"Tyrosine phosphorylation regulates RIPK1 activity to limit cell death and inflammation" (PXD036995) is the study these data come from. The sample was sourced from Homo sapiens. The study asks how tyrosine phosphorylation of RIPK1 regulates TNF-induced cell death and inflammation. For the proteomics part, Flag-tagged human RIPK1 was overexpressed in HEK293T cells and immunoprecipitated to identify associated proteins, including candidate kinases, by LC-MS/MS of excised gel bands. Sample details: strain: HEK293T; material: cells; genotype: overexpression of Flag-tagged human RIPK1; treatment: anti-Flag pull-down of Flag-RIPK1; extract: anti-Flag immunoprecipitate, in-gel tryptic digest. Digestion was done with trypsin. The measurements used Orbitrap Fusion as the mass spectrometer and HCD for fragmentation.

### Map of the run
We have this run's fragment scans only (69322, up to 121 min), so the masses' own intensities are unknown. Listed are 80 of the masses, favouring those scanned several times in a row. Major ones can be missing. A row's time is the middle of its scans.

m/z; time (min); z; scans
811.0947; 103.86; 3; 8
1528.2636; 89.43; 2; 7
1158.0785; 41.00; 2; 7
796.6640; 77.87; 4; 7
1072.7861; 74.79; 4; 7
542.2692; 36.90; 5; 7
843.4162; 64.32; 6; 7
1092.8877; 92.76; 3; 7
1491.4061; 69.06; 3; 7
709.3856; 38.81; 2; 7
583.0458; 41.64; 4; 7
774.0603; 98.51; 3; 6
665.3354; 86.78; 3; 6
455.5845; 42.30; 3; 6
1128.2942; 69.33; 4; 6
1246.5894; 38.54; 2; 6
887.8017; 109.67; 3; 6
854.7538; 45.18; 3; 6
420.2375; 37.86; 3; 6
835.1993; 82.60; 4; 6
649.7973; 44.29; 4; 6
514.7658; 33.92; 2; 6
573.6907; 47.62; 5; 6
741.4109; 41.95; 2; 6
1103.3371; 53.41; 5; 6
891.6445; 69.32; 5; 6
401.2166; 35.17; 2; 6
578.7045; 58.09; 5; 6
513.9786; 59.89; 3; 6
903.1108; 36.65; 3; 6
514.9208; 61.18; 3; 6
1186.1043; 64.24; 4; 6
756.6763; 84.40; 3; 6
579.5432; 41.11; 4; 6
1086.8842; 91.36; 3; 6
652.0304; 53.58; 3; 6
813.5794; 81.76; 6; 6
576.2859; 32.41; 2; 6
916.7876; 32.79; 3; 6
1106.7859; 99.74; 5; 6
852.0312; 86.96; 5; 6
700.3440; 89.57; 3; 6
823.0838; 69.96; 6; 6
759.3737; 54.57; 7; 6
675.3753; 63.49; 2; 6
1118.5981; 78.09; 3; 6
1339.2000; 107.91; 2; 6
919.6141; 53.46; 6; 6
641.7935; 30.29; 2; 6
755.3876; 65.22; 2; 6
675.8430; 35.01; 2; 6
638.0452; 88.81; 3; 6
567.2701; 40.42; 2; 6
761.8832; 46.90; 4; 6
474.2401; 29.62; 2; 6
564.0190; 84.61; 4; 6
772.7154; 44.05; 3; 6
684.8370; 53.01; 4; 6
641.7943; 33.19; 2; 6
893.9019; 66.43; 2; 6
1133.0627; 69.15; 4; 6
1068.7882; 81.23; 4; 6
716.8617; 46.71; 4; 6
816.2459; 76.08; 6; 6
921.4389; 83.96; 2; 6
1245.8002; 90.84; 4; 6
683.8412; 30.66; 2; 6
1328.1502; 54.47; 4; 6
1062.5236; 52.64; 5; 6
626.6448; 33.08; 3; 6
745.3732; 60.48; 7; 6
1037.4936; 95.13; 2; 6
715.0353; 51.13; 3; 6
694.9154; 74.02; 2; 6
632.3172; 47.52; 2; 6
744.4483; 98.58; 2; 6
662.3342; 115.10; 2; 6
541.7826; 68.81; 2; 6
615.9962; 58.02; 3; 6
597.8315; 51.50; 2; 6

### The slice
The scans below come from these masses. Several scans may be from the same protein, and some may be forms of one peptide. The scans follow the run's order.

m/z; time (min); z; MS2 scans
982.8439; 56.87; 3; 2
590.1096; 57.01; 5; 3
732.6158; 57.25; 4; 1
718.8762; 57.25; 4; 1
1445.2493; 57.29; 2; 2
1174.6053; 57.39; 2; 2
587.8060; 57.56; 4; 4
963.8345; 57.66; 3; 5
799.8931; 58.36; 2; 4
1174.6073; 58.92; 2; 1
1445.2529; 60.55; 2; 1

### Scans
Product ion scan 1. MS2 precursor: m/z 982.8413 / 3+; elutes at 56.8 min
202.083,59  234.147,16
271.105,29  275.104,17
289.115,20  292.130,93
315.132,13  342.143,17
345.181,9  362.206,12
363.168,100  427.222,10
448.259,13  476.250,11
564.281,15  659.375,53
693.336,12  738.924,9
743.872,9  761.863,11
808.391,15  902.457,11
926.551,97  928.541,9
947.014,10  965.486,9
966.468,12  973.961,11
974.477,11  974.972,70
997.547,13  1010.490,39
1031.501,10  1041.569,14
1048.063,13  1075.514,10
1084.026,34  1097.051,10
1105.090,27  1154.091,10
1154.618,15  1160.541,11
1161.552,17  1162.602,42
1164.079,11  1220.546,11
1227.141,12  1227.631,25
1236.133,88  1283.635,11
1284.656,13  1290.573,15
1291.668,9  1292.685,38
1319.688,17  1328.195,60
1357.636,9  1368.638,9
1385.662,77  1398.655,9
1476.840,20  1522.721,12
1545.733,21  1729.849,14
Explained peaks:
926.551 → y8
1041.569 → y9
1476.840 → y12
738.924 → y12++
947.014 → y16++
997.547 → y17++
1048.063 → y18++
1105.090 → y19++
1162.602 → y20++
1236.133 → y21++
1292.685 → y22++
1328.195 → y23++
292.130 → b2
363.168 → b3
476.250 → b4
1154.091 → y20-NH3++
1227.141 → y21-H2O++
1227.631 → y21-NH3++
1319.688 → y23-NH3++
275.104 → b2-NH3
448.259 → a4
Candidates:
- YQAIFDNTTSLTDK(+57.02)HLDPIRENLGK	0.20
- YQAIFDNTTSLTDKH(+57.02)LDPIRENLGK	0.20
Localization is not certain.

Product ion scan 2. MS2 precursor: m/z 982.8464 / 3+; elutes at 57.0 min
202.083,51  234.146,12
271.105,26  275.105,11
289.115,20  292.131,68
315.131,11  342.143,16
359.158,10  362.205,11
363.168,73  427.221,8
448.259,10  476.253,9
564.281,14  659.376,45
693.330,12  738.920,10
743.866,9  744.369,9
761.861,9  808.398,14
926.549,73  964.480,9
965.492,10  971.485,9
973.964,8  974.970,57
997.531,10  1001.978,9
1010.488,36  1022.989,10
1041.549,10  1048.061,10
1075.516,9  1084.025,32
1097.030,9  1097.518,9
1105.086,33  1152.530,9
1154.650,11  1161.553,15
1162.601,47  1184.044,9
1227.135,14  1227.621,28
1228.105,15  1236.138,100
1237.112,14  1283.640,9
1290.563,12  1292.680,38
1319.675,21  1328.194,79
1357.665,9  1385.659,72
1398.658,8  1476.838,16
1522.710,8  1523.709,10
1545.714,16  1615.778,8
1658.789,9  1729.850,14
Explained peaks:
926.549 → y8
1154.650 → y10
1476.838 → y12
738.920 → y12++
997.531 → y17++
1048.061 → y18++
1105.086 → y19++
1162.601 → y20++
1236.138 → y21++
1292.680 → y22++
1328.194 → y23++
292.131 → b2
363.168 → b3
476.253 → b4
1227.135 → y21-H2O++
1227.621 → y21-NH3++
1319.675 → y23-NH3++
275.105 → b2-NH3
1001.978 → b17-H2O++
448.259 → a4
Candidates:
- YQAIFDNTTSLTDK(+57.02)HLDPIRENLGK	0.20
- YQAIFDNTTSLTDKH(+57.02)LDPIRENLGK	0.20
Localization is not certain.

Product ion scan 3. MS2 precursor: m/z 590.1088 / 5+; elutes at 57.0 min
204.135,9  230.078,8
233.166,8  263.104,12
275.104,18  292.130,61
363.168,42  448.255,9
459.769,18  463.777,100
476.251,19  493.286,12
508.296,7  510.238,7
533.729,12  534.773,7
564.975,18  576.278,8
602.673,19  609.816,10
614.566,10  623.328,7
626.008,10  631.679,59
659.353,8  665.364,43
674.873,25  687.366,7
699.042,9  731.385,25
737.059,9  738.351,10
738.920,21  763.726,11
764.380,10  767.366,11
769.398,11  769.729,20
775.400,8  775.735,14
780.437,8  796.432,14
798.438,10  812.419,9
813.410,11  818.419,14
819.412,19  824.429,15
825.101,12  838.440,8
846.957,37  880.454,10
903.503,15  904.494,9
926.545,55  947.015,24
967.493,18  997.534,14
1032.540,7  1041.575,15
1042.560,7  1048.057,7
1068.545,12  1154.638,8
Explained peaks:
204.135 → y2
926.545 → y8
463.777 → y8++
1041.575 → y9
674.873 → y11++
738.920 → y12++
796.432 → y13++
846.957 → y14++
564.975 → y14+++
903.503 → y15++
602.673 → y15+++
947.015 → y16++
631.679 → y16+++
997.534 → y17++
665.364 → y17+++
1048.057 → y18++
699.042 → y18+++
737.059 → y19+++
775.400 → y20+++
824.429 → y21+++
292.130 → b2
363.168 → b3
476.251 → b4
623.328 → b5
738.351 → b6
838.440 → y14-NH3++
275.104 → b2-NH3
448.255 → a4
230.078 → DN internal
263.104 → FD internal
775.735 → y20+++ M+1
Candidates:
- YQAIFDNTTSLTDKH(+57.02)LDPIRENLGK	0.70

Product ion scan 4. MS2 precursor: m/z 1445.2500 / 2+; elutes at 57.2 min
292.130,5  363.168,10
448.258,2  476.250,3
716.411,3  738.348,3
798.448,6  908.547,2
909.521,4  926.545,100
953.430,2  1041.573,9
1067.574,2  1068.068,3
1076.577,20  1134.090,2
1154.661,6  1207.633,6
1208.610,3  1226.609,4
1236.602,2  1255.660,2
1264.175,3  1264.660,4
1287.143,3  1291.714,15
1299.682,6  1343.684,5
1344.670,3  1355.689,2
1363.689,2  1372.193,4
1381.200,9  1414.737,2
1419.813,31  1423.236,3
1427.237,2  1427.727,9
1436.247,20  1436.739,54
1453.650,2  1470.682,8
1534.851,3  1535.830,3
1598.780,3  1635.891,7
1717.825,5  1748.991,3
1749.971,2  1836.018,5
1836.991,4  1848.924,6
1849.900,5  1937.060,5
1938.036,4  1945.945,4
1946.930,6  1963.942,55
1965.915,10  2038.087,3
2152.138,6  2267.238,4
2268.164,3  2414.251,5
Explained peaks:
716.411 → y6
926.545 → y8
1041.573 → y9
1154.661 → y10
1291.714 → y11
1419.813 → y12
1534.851 → y13
1635.891 → y14
1748.991 → y15
1836.018 → y16
1937.060 → y17
2038.087 → y18
2152.138 → y19
1076.577 → y19++
1134.090 → y20++
2414.251 → y21
1207.633 → y21++
1264.175 → y22++
1299.682 → y23++
292.130 → b2
363.168 → b3
476.250 → b4
738.348 → b6
953.430 → b8
1470.682 → b13
1598.780 → b14
1848.924 → b16
1963.942 → b17
1287.143 → b22++
1343.684 → b23++
1372.193 → b24++
908.547 → y8-H2O
909.521 → y8-NH3
1067.574 → y19-H2O++
1068.068 → y19-NH3++
1255.660 → y22-NH3++
1236.602 → b11-H2O
1453.650 → b13-NH3
1717.825 → b15-H2O
1945.945 → b17-H2O
1946.930 → b17-NH3
448.258 → a4
1436.247 → parent-H2O++
1436.739 → parent-NH3++
Candidates:
- YQAIFDNTTSLTDKHLDPIRENLGK	0.99

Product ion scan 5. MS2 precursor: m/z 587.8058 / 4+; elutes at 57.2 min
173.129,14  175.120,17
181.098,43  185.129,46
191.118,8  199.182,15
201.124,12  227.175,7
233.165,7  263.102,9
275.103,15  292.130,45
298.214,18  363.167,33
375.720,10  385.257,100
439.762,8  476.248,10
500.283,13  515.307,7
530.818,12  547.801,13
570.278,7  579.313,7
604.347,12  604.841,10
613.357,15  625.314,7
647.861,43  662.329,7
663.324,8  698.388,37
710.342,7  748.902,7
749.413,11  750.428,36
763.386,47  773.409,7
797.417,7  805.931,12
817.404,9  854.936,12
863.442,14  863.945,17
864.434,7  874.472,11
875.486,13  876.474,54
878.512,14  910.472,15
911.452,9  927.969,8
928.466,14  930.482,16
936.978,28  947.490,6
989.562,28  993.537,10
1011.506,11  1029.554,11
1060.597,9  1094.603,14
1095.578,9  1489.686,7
Against scan 4, the neutral mass is about 541.29 Da lighter. Recurring here: that scan's b2, b3 and b4. Moved by the same mass: that scan's y6 to 175.120 (y1 here), y8 to 385.257 (y3 here), y9 to 500.283 (y4 here), y10 to 613.357 (y5 here), y11 to 750.428 (y6 here).
Explained peaks:
175.120 → y1
385.257 → y3
500.283 → y4
613.357 → y5
750.428 → y6
375.720 → y6++
878.512 → y7
439.762 → y7++
993.537 → y8
1094.603 → y9
547.801 → y9++
604.347 → y10++
647.861 → y11++
698.388 → y12++
748.902 → y13++
805.931 → y14++
863.442 → y15++
936.978 → y16++
292.130 → b2
363.167 → b3
476.248 → b4
797.417 → y14-NH3++
854.936 → y15-NH3++
927.969 → y16-H2O++
928.466 → y16-NH3++
275.103 → b2-NH3
173.129 → SL-CO internal
185.129 → AI internal
201.124 → SL internal
263.102 → FD internal
863.945 → y15++ M+1
Candidates:
- YQAIFDNTTSLTDKHLDPIR	0.99

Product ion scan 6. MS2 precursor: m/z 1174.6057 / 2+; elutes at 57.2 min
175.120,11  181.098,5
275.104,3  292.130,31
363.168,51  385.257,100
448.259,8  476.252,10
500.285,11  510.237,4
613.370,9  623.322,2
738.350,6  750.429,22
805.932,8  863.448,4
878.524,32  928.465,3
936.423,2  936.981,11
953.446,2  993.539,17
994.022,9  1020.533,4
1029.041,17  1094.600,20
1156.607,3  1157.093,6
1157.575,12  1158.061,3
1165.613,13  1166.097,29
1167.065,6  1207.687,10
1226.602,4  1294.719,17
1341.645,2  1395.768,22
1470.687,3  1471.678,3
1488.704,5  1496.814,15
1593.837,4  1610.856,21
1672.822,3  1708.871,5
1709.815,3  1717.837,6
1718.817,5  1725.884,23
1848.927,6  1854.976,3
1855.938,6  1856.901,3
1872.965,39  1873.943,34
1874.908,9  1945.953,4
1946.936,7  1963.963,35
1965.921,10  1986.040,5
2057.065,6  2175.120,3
Same neutral mass as scan 5, in a different charge state and at about the same time. The peaks in common include scan 5's y4, y5, y6, y7, y9, y14++, y15++ and y16++.
Explained peaks:
175.120 → y1
385.257 → y3
500.285 → y4
613.370 → y5
750.429 → y6
878.524 → y7
1094.600 → y9
1207.687 → y10
1294.719 → y11
1395.768 → y12
1496.814 → y13
1610.856 → y14
805.932 → y14++
1725.884 → y15
863.448 → y15++
1872.965 → y16
936.981 → y16++
1986.040 → y17
2057.065 → y18
1029.041 → y18++
292.130 → b2
363.168 → b3
476.252 → b4
623.322 → b5
738.350 → b6
953.446 → b8
1470.687 → b13
1848.927 → b16
1963.963 → b17
1593.837 → y14-NH3
1708.871 → y15-NH3
1855.938 → y16-NH3
928.465 → y16-NH3++
1020.533 → y18-NH3++
275.104 → b2-NH3
936.423 → b8-NH3
1717.837 → b15-H2O
1718.817 → b15-NH3
1945.953 → b17-H2O
1946.936 → b17-NH3
448.259 → a4
1166.097 → parent-NH3++
1471.678 → b13 M+1
Candidates:
- YQAIFDNTTSLTDKHLDPIR	0.99

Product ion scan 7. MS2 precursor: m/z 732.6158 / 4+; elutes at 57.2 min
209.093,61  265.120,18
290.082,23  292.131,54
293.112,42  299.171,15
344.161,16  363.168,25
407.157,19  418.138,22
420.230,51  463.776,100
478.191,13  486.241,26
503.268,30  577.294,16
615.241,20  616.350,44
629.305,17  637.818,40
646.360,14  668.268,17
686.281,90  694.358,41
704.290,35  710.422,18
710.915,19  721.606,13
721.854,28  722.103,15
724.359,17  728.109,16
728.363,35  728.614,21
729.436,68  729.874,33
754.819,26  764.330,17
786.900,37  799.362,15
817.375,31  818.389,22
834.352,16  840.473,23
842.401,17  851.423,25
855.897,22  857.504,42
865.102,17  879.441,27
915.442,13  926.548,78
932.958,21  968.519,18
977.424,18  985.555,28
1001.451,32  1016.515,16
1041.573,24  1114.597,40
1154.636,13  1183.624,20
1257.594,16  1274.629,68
Explained peaks:
926.548 → y8
463.776 → y8++
1041.573 → y9
646.360 → y11++
786.900 → y13++
879.441 → y23+++
292.131 → b2
363.168 → b3
1001.451 → b17++
1274.629 → y22-NH3++
728.109 → parent-H2O++++
728.363 → parent-NH3++++
478.191 → FDNT internal
728.614 → parent-NH3++++ M+1
Candidates:
- YQAIFDNTTSLTDKHLDPIRENLGK with a calcium ion in place of two protons (+37.947 Da) (unlocalised)	0.40

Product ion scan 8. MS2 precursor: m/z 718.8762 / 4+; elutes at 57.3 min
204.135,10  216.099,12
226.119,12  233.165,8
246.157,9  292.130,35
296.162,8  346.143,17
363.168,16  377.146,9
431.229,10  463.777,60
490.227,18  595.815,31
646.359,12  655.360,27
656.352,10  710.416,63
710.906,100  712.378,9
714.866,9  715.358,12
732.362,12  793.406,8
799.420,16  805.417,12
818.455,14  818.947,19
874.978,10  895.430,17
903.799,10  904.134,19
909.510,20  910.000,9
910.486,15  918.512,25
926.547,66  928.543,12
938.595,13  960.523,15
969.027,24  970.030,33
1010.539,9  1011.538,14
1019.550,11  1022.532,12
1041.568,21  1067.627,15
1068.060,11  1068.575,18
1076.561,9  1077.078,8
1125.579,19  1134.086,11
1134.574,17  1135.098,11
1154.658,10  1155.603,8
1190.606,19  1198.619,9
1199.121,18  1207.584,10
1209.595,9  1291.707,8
Explained peaks: no ion series assigned
Candidates: no confident match

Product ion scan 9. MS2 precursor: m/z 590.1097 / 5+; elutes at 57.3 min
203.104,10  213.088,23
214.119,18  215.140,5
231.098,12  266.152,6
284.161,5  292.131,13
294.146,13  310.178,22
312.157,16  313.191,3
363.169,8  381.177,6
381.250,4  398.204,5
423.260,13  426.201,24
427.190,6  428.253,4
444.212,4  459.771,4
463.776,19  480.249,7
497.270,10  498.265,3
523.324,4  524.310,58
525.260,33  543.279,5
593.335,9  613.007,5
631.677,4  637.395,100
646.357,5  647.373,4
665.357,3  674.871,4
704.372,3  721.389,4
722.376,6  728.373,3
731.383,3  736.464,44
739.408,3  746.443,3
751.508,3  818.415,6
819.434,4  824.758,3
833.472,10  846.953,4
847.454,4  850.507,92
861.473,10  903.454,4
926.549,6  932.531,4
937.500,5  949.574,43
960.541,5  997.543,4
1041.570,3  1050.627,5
Explained peaks:
926.549 → y8
463.776 → y8++
1041.570 → y9
674.871 → y11++
846.953 → y14++
631.677 → y16+++
997.543 → y17++
665.357 → y17+++
292.131 → b2
363.169 → b3
543.279 → y5-NH3
847.454 → y14++ M+1
Candidates:
- YQAIFDNTTSLTDKH(+57.02)LDPIRENLGK	0.25
- YQAIFDNTTSLTDK(+57.02)HLDPIRENLGK	0.15
Localization is not certain.

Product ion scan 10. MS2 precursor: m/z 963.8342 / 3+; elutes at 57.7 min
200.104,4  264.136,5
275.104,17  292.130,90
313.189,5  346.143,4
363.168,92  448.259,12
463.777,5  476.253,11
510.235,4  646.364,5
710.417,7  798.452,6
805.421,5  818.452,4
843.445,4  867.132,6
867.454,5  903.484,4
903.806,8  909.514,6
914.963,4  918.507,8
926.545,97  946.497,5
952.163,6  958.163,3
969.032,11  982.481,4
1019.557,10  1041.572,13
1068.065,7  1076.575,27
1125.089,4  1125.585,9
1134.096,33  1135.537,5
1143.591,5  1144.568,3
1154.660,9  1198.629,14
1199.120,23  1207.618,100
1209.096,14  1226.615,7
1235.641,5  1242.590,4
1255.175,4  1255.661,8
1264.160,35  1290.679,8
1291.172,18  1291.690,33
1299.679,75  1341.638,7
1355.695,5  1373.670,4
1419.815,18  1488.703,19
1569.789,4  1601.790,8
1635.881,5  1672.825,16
Same neutral mass as scan 4, in a different charge state. Recurring here: that scan's y10, y12, y14, y19++, y20++, y21++, y22++ and y23++.
Explained peaks:
926.545 → y8
463.777 → y8++
1041.572 → y9
1154.660 → y10
646.364 → y11++
1419.815 → y12
710.417 → y12++
1635.881 → y14
818.452 → y14++
918.507 → y16++
969.032 → y17++
1019.557 → y18++
1076.575 → y19++
1134.096 → y20++
1207.618 → y21++
1264.160 → y22++
1299.679 → y23++
292.130 → b2
363.168 → b3
476.253 → b4
982.481 → b17++
909.514 → y8-NH3
1068.065 → y19-NH3++
1125.089 → y20-H2O++
1125.585 → y20-NH3++
1198.629 → y21-H2O++
1199.120 → y21-NH3++
1255.175 → y22-H2O++
1255.661 → y22-NH3++
1290.679 → y23-H2O++
1291.172 → y23-NH3++
275.104 → b2-NH3
346.143 → b3-NH3
264.136 → a2
448.259 → a4
958.163 → parent-NH3+++
200.104 → QA internal
313.189 → QAI internal
Candidates:
- YQAIFDNTTSLTDKHLDPIRENLGK	0.99

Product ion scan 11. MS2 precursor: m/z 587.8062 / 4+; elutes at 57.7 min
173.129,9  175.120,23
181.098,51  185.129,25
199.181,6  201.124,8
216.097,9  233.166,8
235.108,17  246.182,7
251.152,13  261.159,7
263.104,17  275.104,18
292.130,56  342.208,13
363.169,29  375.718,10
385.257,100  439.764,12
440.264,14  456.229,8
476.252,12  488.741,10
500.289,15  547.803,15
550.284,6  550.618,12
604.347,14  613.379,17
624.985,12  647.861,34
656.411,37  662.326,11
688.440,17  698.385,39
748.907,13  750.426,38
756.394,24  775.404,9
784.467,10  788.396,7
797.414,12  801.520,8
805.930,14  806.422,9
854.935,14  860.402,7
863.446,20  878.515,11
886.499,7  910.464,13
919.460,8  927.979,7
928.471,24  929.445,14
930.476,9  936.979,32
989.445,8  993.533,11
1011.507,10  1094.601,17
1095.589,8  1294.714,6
Same neutral mass as scan 6, in a different charge state and at about the same time. Recurring here: scan 6's y4, y6, y7, y9, y11, y14++, y15++ and y16++.
Explained peaks:
175.120 → y1
385.257 → y3
500.289 → y4
750.426 → y6
375.718 → y6++
878.515 → y7
439.764 → y7++
1094.601 → y9
547.803 → y9++
604.347 → y10++
1294.714 → y11
647.861 → y11++
698.385 → y12++
748.907 → y13++
805.930 → y14++
863.446 → y15++
936.979 → y16++
624.985 → y16+++
292.130 → b2
363.169 → b3
476.252 → b4
797.414 → y14-NH3++
854.935 → y15-NH3++
927.979 → y16-H2O++
928.471 → y16-NH3++
275.104 → b2-NH3
173.129 → SL-CO internal
185.129 → AI internal
201.124 → SL internal
216.097 → NT internal
233.166 → IF-CO internal
235.108 → FD-CO internal
251.152 → HL internal
261.159 → IF internal
263.104 → FD internal
Candidates:
- YQAIFDNTTSLTDKHLDPIR	0.99

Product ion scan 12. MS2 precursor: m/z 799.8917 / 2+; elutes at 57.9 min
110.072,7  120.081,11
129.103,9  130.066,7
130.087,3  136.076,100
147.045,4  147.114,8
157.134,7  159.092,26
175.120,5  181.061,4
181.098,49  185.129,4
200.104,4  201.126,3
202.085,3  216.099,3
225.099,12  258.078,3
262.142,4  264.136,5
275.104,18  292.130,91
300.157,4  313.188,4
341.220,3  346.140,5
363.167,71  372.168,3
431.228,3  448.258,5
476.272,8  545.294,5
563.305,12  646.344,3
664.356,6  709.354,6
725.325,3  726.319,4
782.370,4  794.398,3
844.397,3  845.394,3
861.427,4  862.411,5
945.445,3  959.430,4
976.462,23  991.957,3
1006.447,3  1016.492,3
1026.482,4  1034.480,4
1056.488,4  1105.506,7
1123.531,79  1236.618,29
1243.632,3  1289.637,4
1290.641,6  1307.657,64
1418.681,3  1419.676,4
Against scan 6, this peptide measures about 749.43 Da lighter. The peaks in common include scan 6's b2 and b3. Moved by the same mass: scan 6's y14 to 861.427 (y8 here), y15 to 976.462 (y9 here), y16 to 1123.531 (y10 here), y17 to 1236.618 (y11 here), y18 to 1307.657 (y12 here).
Explained peaks:
147.114 → y1
262.142 → y2
476.272 → y4
563.305 → y5
664.356 → y6
861.427 → y8
976.462 → y9
1123.531 → y10
1236.618 → y11
1307.657 → y12
292.130 → b2
363.167 → b3
129.103 → y1-H2O
130.087 → y1-NH3
545.294 → y5-H2O
646.344 → y6-H2O
844.397 → y8-NH3
959.430 → y9-NH3
1289.637 → y12-H2O
1290.641 → y12-NH3
1418.681 → y13-NH3
709.354 → y13-H2O++
275.104 → b2-NH3
346.140 → b3-NH3
1105.506 → b10-H2O
264.136 → a2
157.134 → AI-CO internal
185.129 → AI internal
200.104 → QA internal
201.126 → SL internal
313.188 → QAI internal
120.081 → immonium F
136.076 → immonium Y
1419.676 → y13-NH3 M+1
Candidates:
- YQAIFDNT(-18.01)TSLTDK	0.50
- YQAIFD(-18.01)NTTSLTDK	0.30
Localization is not certain.

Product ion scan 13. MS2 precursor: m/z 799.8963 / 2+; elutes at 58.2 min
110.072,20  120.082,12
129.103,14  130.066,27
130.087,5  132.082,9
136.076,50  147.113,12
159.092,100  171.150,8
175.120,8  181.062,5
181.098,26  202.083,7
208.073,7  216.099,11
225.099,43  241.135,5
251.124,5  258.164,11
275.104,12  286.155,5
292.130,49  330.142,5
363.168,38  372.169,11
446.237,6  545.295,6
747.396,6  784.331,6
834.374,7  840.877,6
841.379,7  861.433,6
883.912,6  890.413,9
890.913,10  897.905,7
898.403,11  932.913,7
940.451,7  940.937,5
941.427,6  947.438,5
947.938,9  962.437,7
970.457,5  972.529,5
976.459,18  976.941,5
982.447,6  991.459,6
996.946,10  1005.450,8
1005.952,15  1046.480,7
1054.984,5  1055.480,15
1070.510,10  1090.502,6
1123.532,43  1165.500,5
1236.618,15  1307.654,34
Explained peaks:
147.113 → y1
545.295 → y5
747.396 → y7
861.433 → y8
976.459 → y9
1123.532 → y10
1236.618 → y11
1307.654 → y12
292.130 → b2
363.168 → b3
129.103 → y1-H2O
130.087 → y1-NH3
275.104 → b2-NH3
834.374 → b7-H2O
120.082 → immonium F
136.076 → immonium Y
Candidates:
- YQAIFDNTTSLTD(-18.01)K	0.35
- YQAIFDNTTS(-18.01)LTDK	0.25
- YQAIFDNTTSLT(-18.01)DK	0.25
Localization is not certain.

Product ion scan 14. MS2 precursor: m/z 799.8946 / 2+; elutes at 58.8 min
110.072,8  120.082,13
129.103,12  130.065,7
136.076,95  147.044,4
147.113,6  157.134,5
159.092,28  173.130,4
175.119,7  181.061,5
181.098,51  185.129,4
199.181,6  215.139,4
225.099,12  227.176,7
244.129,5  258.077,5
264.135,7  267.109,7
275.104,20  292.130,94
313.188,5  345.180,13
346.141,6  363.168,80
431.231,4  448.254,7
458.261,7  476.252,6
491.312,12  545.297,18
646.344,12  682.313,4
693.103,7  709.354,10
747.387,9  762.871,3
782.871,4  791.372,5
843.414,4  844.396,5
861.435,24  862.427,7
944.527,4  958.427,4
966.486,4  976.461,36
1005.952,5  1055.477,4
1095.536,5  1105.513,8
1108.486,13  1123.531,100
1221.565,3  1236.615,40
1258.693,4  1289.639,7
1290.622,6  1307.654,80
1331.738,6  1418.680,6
Compared with scan 5, the neutral mass is about 749.42 Da lighter. Shared peaks include scan 5's b2, b3 and b4. Moved by the same mass: that scan's y9 to 345.180 (y3 here).
Explained peaks:
147.113 → y1
244.129 → y2
345.180 → y3
458.261 → y4
545.297 → y5
646.344 → y6
747.387 → y7
861.435 → y8
976.461 → y9
1123.531 → y10
1236.615 → y11
1307.654 → y12
292.130 → b2
363.168 → b3
476.252 → b4
129.103 → y1-H2O
1105.513 → y10-H2O
1289.639 → y12-H2O
1290.622 → y12-NH3
1418.680 → y13-NH3
709.354 → y13-H2O++
275.104 → b2-NH3
346.141 → b3-NH3
264.135 → a2
448.254 → a4
791.372 → parent-NH3++
157.134 → AI-CO internal
185.129 → AI internal
215.139 → LT internal
313.188 → QAI internal
120.082 → immonium F
136.076 → immonium Y
Candidates:
- YQAIFDNTTSLTD(-18.01)K	0.75
- YQAIFDNTTSLT(-18.01)DK	0.15
Localization is not certain.

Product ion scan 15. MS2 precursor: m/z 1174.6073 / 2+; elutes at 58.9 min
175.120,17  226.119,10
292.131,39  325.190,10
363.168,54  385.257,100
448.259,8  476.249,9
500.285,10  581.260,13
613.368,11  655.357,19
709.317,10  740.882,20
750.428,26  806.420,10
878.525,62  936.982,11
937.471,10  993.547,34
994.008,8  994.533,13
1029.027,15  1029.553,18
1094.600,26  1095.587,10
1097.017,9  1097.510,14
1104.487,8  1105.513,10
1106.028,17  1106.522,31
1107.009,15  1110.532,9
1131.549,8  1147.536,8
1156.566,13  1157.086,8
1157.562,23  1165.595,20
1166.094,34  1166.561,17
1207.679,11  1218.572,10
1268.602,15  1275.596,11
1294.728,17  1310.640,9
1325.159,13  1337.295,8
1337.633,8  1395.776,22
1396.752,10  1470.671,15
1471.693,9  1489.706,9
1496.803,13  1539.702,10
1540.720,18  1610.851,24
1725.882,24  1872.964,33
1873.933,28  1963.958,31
The same precursor as scan 6, but 2 min later. Recurring here: that scan's y11, y12, y13, y14, y15, y16, y16++ and y18++.
Explained peaks:
175.120 → y1
385.257 → y3
500.285 → y4
613.368 → y5
750.428 → y6
878.525 → y7
993.547 → y8
1094.600 → y9
1207.679 → y10
1294.728 → y11
1395.776 → y12
1496.803 → y13
1610.851 → y14
1725.882 → y15
1872.964 → y16
936.982 → y16++
1029.027 → y18++
292.131 → b2
363.168 → b3
476.249 → b4
1470.671 → b13
1963.958 → b17
1337.633 → b12-H2O
448.259 → a4
1165.595 → parent-H2O++
1166.094 → parent-NH3++
Candidates:
- YQAIFDNTTSLTDKHLDPIR	0.99

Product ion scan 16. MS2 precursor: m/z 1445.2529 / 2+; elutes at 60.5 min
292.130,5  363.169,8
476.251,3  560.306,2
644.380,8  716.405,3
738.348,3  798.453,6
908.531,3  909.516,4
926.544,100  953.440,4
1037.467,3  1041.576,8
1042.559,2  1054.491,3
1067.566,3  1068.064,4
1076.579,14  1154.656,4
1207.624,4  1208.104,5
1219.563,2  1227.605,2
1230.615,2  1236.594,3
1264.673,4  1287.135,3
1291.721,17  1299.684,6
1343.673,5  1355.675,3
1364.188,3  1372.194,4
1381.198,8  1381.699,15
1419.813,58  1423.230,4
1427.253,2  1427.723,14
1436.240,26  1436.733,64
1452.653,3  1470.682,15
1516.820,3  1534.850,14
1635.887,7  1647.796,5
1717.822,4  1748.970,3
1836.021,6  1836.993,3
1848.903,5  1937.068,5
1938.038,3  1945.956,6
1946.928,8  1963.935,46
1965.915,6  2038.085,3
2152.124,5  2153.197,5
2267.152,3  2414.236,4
Same precursor as scan 4, but 3 min later. The peaks in common include scan 4's y16, y17, y18, y19, y19++, y21, y21++ and y23++.
Explained peaks:
560.306 → y5
716.405 → y6
926.544 → y8
1041.576 → y9
1154.656 → y10
1291.721 → y11
1419.813 → y12
1534.850 → y13
1635.887 → y14
1748.970 → y15
1836.021 → y16
1937.068 → y17
2038.085 → y18
2152.124 → y19
1076.579 → y19++
2267.152 → y20
2414.236 → y21
1207.624 → y21++
1299.684 → y23++
292.130 → b2
363.169 → b3
476.251 → b4
738.348 → b6
953.440 → b8
1054.491 → b9
1470.682 → b13
1848.903 → b16
1963.935 → b17
1287.135 → b22++
1343.673 → b23++
1372.194 → b24++
908.531 → y8-H2O
909.516 → y8-NH3
1516.820 → y13-H2O
1067.566 → y19-H2O++
1068.064 → y19-NH3++
1037.467 → b9-NH3
1236.594 → b11-H2O
1452.653 → b13-H2O
1717.822 → b15-H2O
1945.956 → b17-H2O
1946.928 → b17-NH3
1436.240 → parent-H2O++
1436.733 → parent-NH3++
Candidates:
- YQAIFDNTTSLTDKHLDPIRENLGK	0.99

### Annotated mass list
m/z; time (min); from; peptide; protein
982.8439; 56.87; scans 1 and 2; YQAIFDNTTSLTDK(+57.02)HLDPIRENLGK (only a guess); RIPK1, if the peptide is right
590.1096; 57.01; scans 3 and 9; YQAIFDNTTSLTDKH(+57.02)LDPIRENLGK (uncertain); RIPK1, if the peptide is right
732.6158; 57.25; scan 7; YQAIFDNTTSLTDKHLDPIRENLGK + a calcium ion in place of two protons (+37.947 Da) (site open) (only a guess); RIPK1, if the peptide is right
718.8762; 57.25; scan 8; unknown; -
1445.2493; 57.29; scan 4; YQAIFDNTTSLTDKHLDPIRENLGK; RIPK1
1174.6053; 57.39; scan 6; YQAIFDNTTSLTDKHLDPIR; RIPK1
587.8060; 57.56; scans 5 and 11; YQAIFDNTTSLTDKHLDPIR; RIPK1
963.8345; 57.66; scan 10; YQAIFDNTTSLTDKHLDPIRENLGK; RIPK1
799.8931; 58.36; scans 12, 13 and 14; YQAIFDNTTSLTD(-18.01)K (site uncertain); RIPK1
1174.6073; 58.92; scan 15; YQAIFDNTTSLTDKHLDPIR; RIPK1
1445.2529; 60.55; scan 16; YQAIFDNTTSLTDKHLDPIRENLGK; RIPK1

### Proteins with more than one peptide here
- Scans 4, 5, 6, 10, 11, 12, 13, 14, 15 and 16: 3 peptides of Receptor-interacting serine/threonine-protein kinase 1 (RIPK1, Q13546). These scans cover residues 572-596 of its 671 residues. Scans 1, 2, 3, 7 and 9 may belong here too.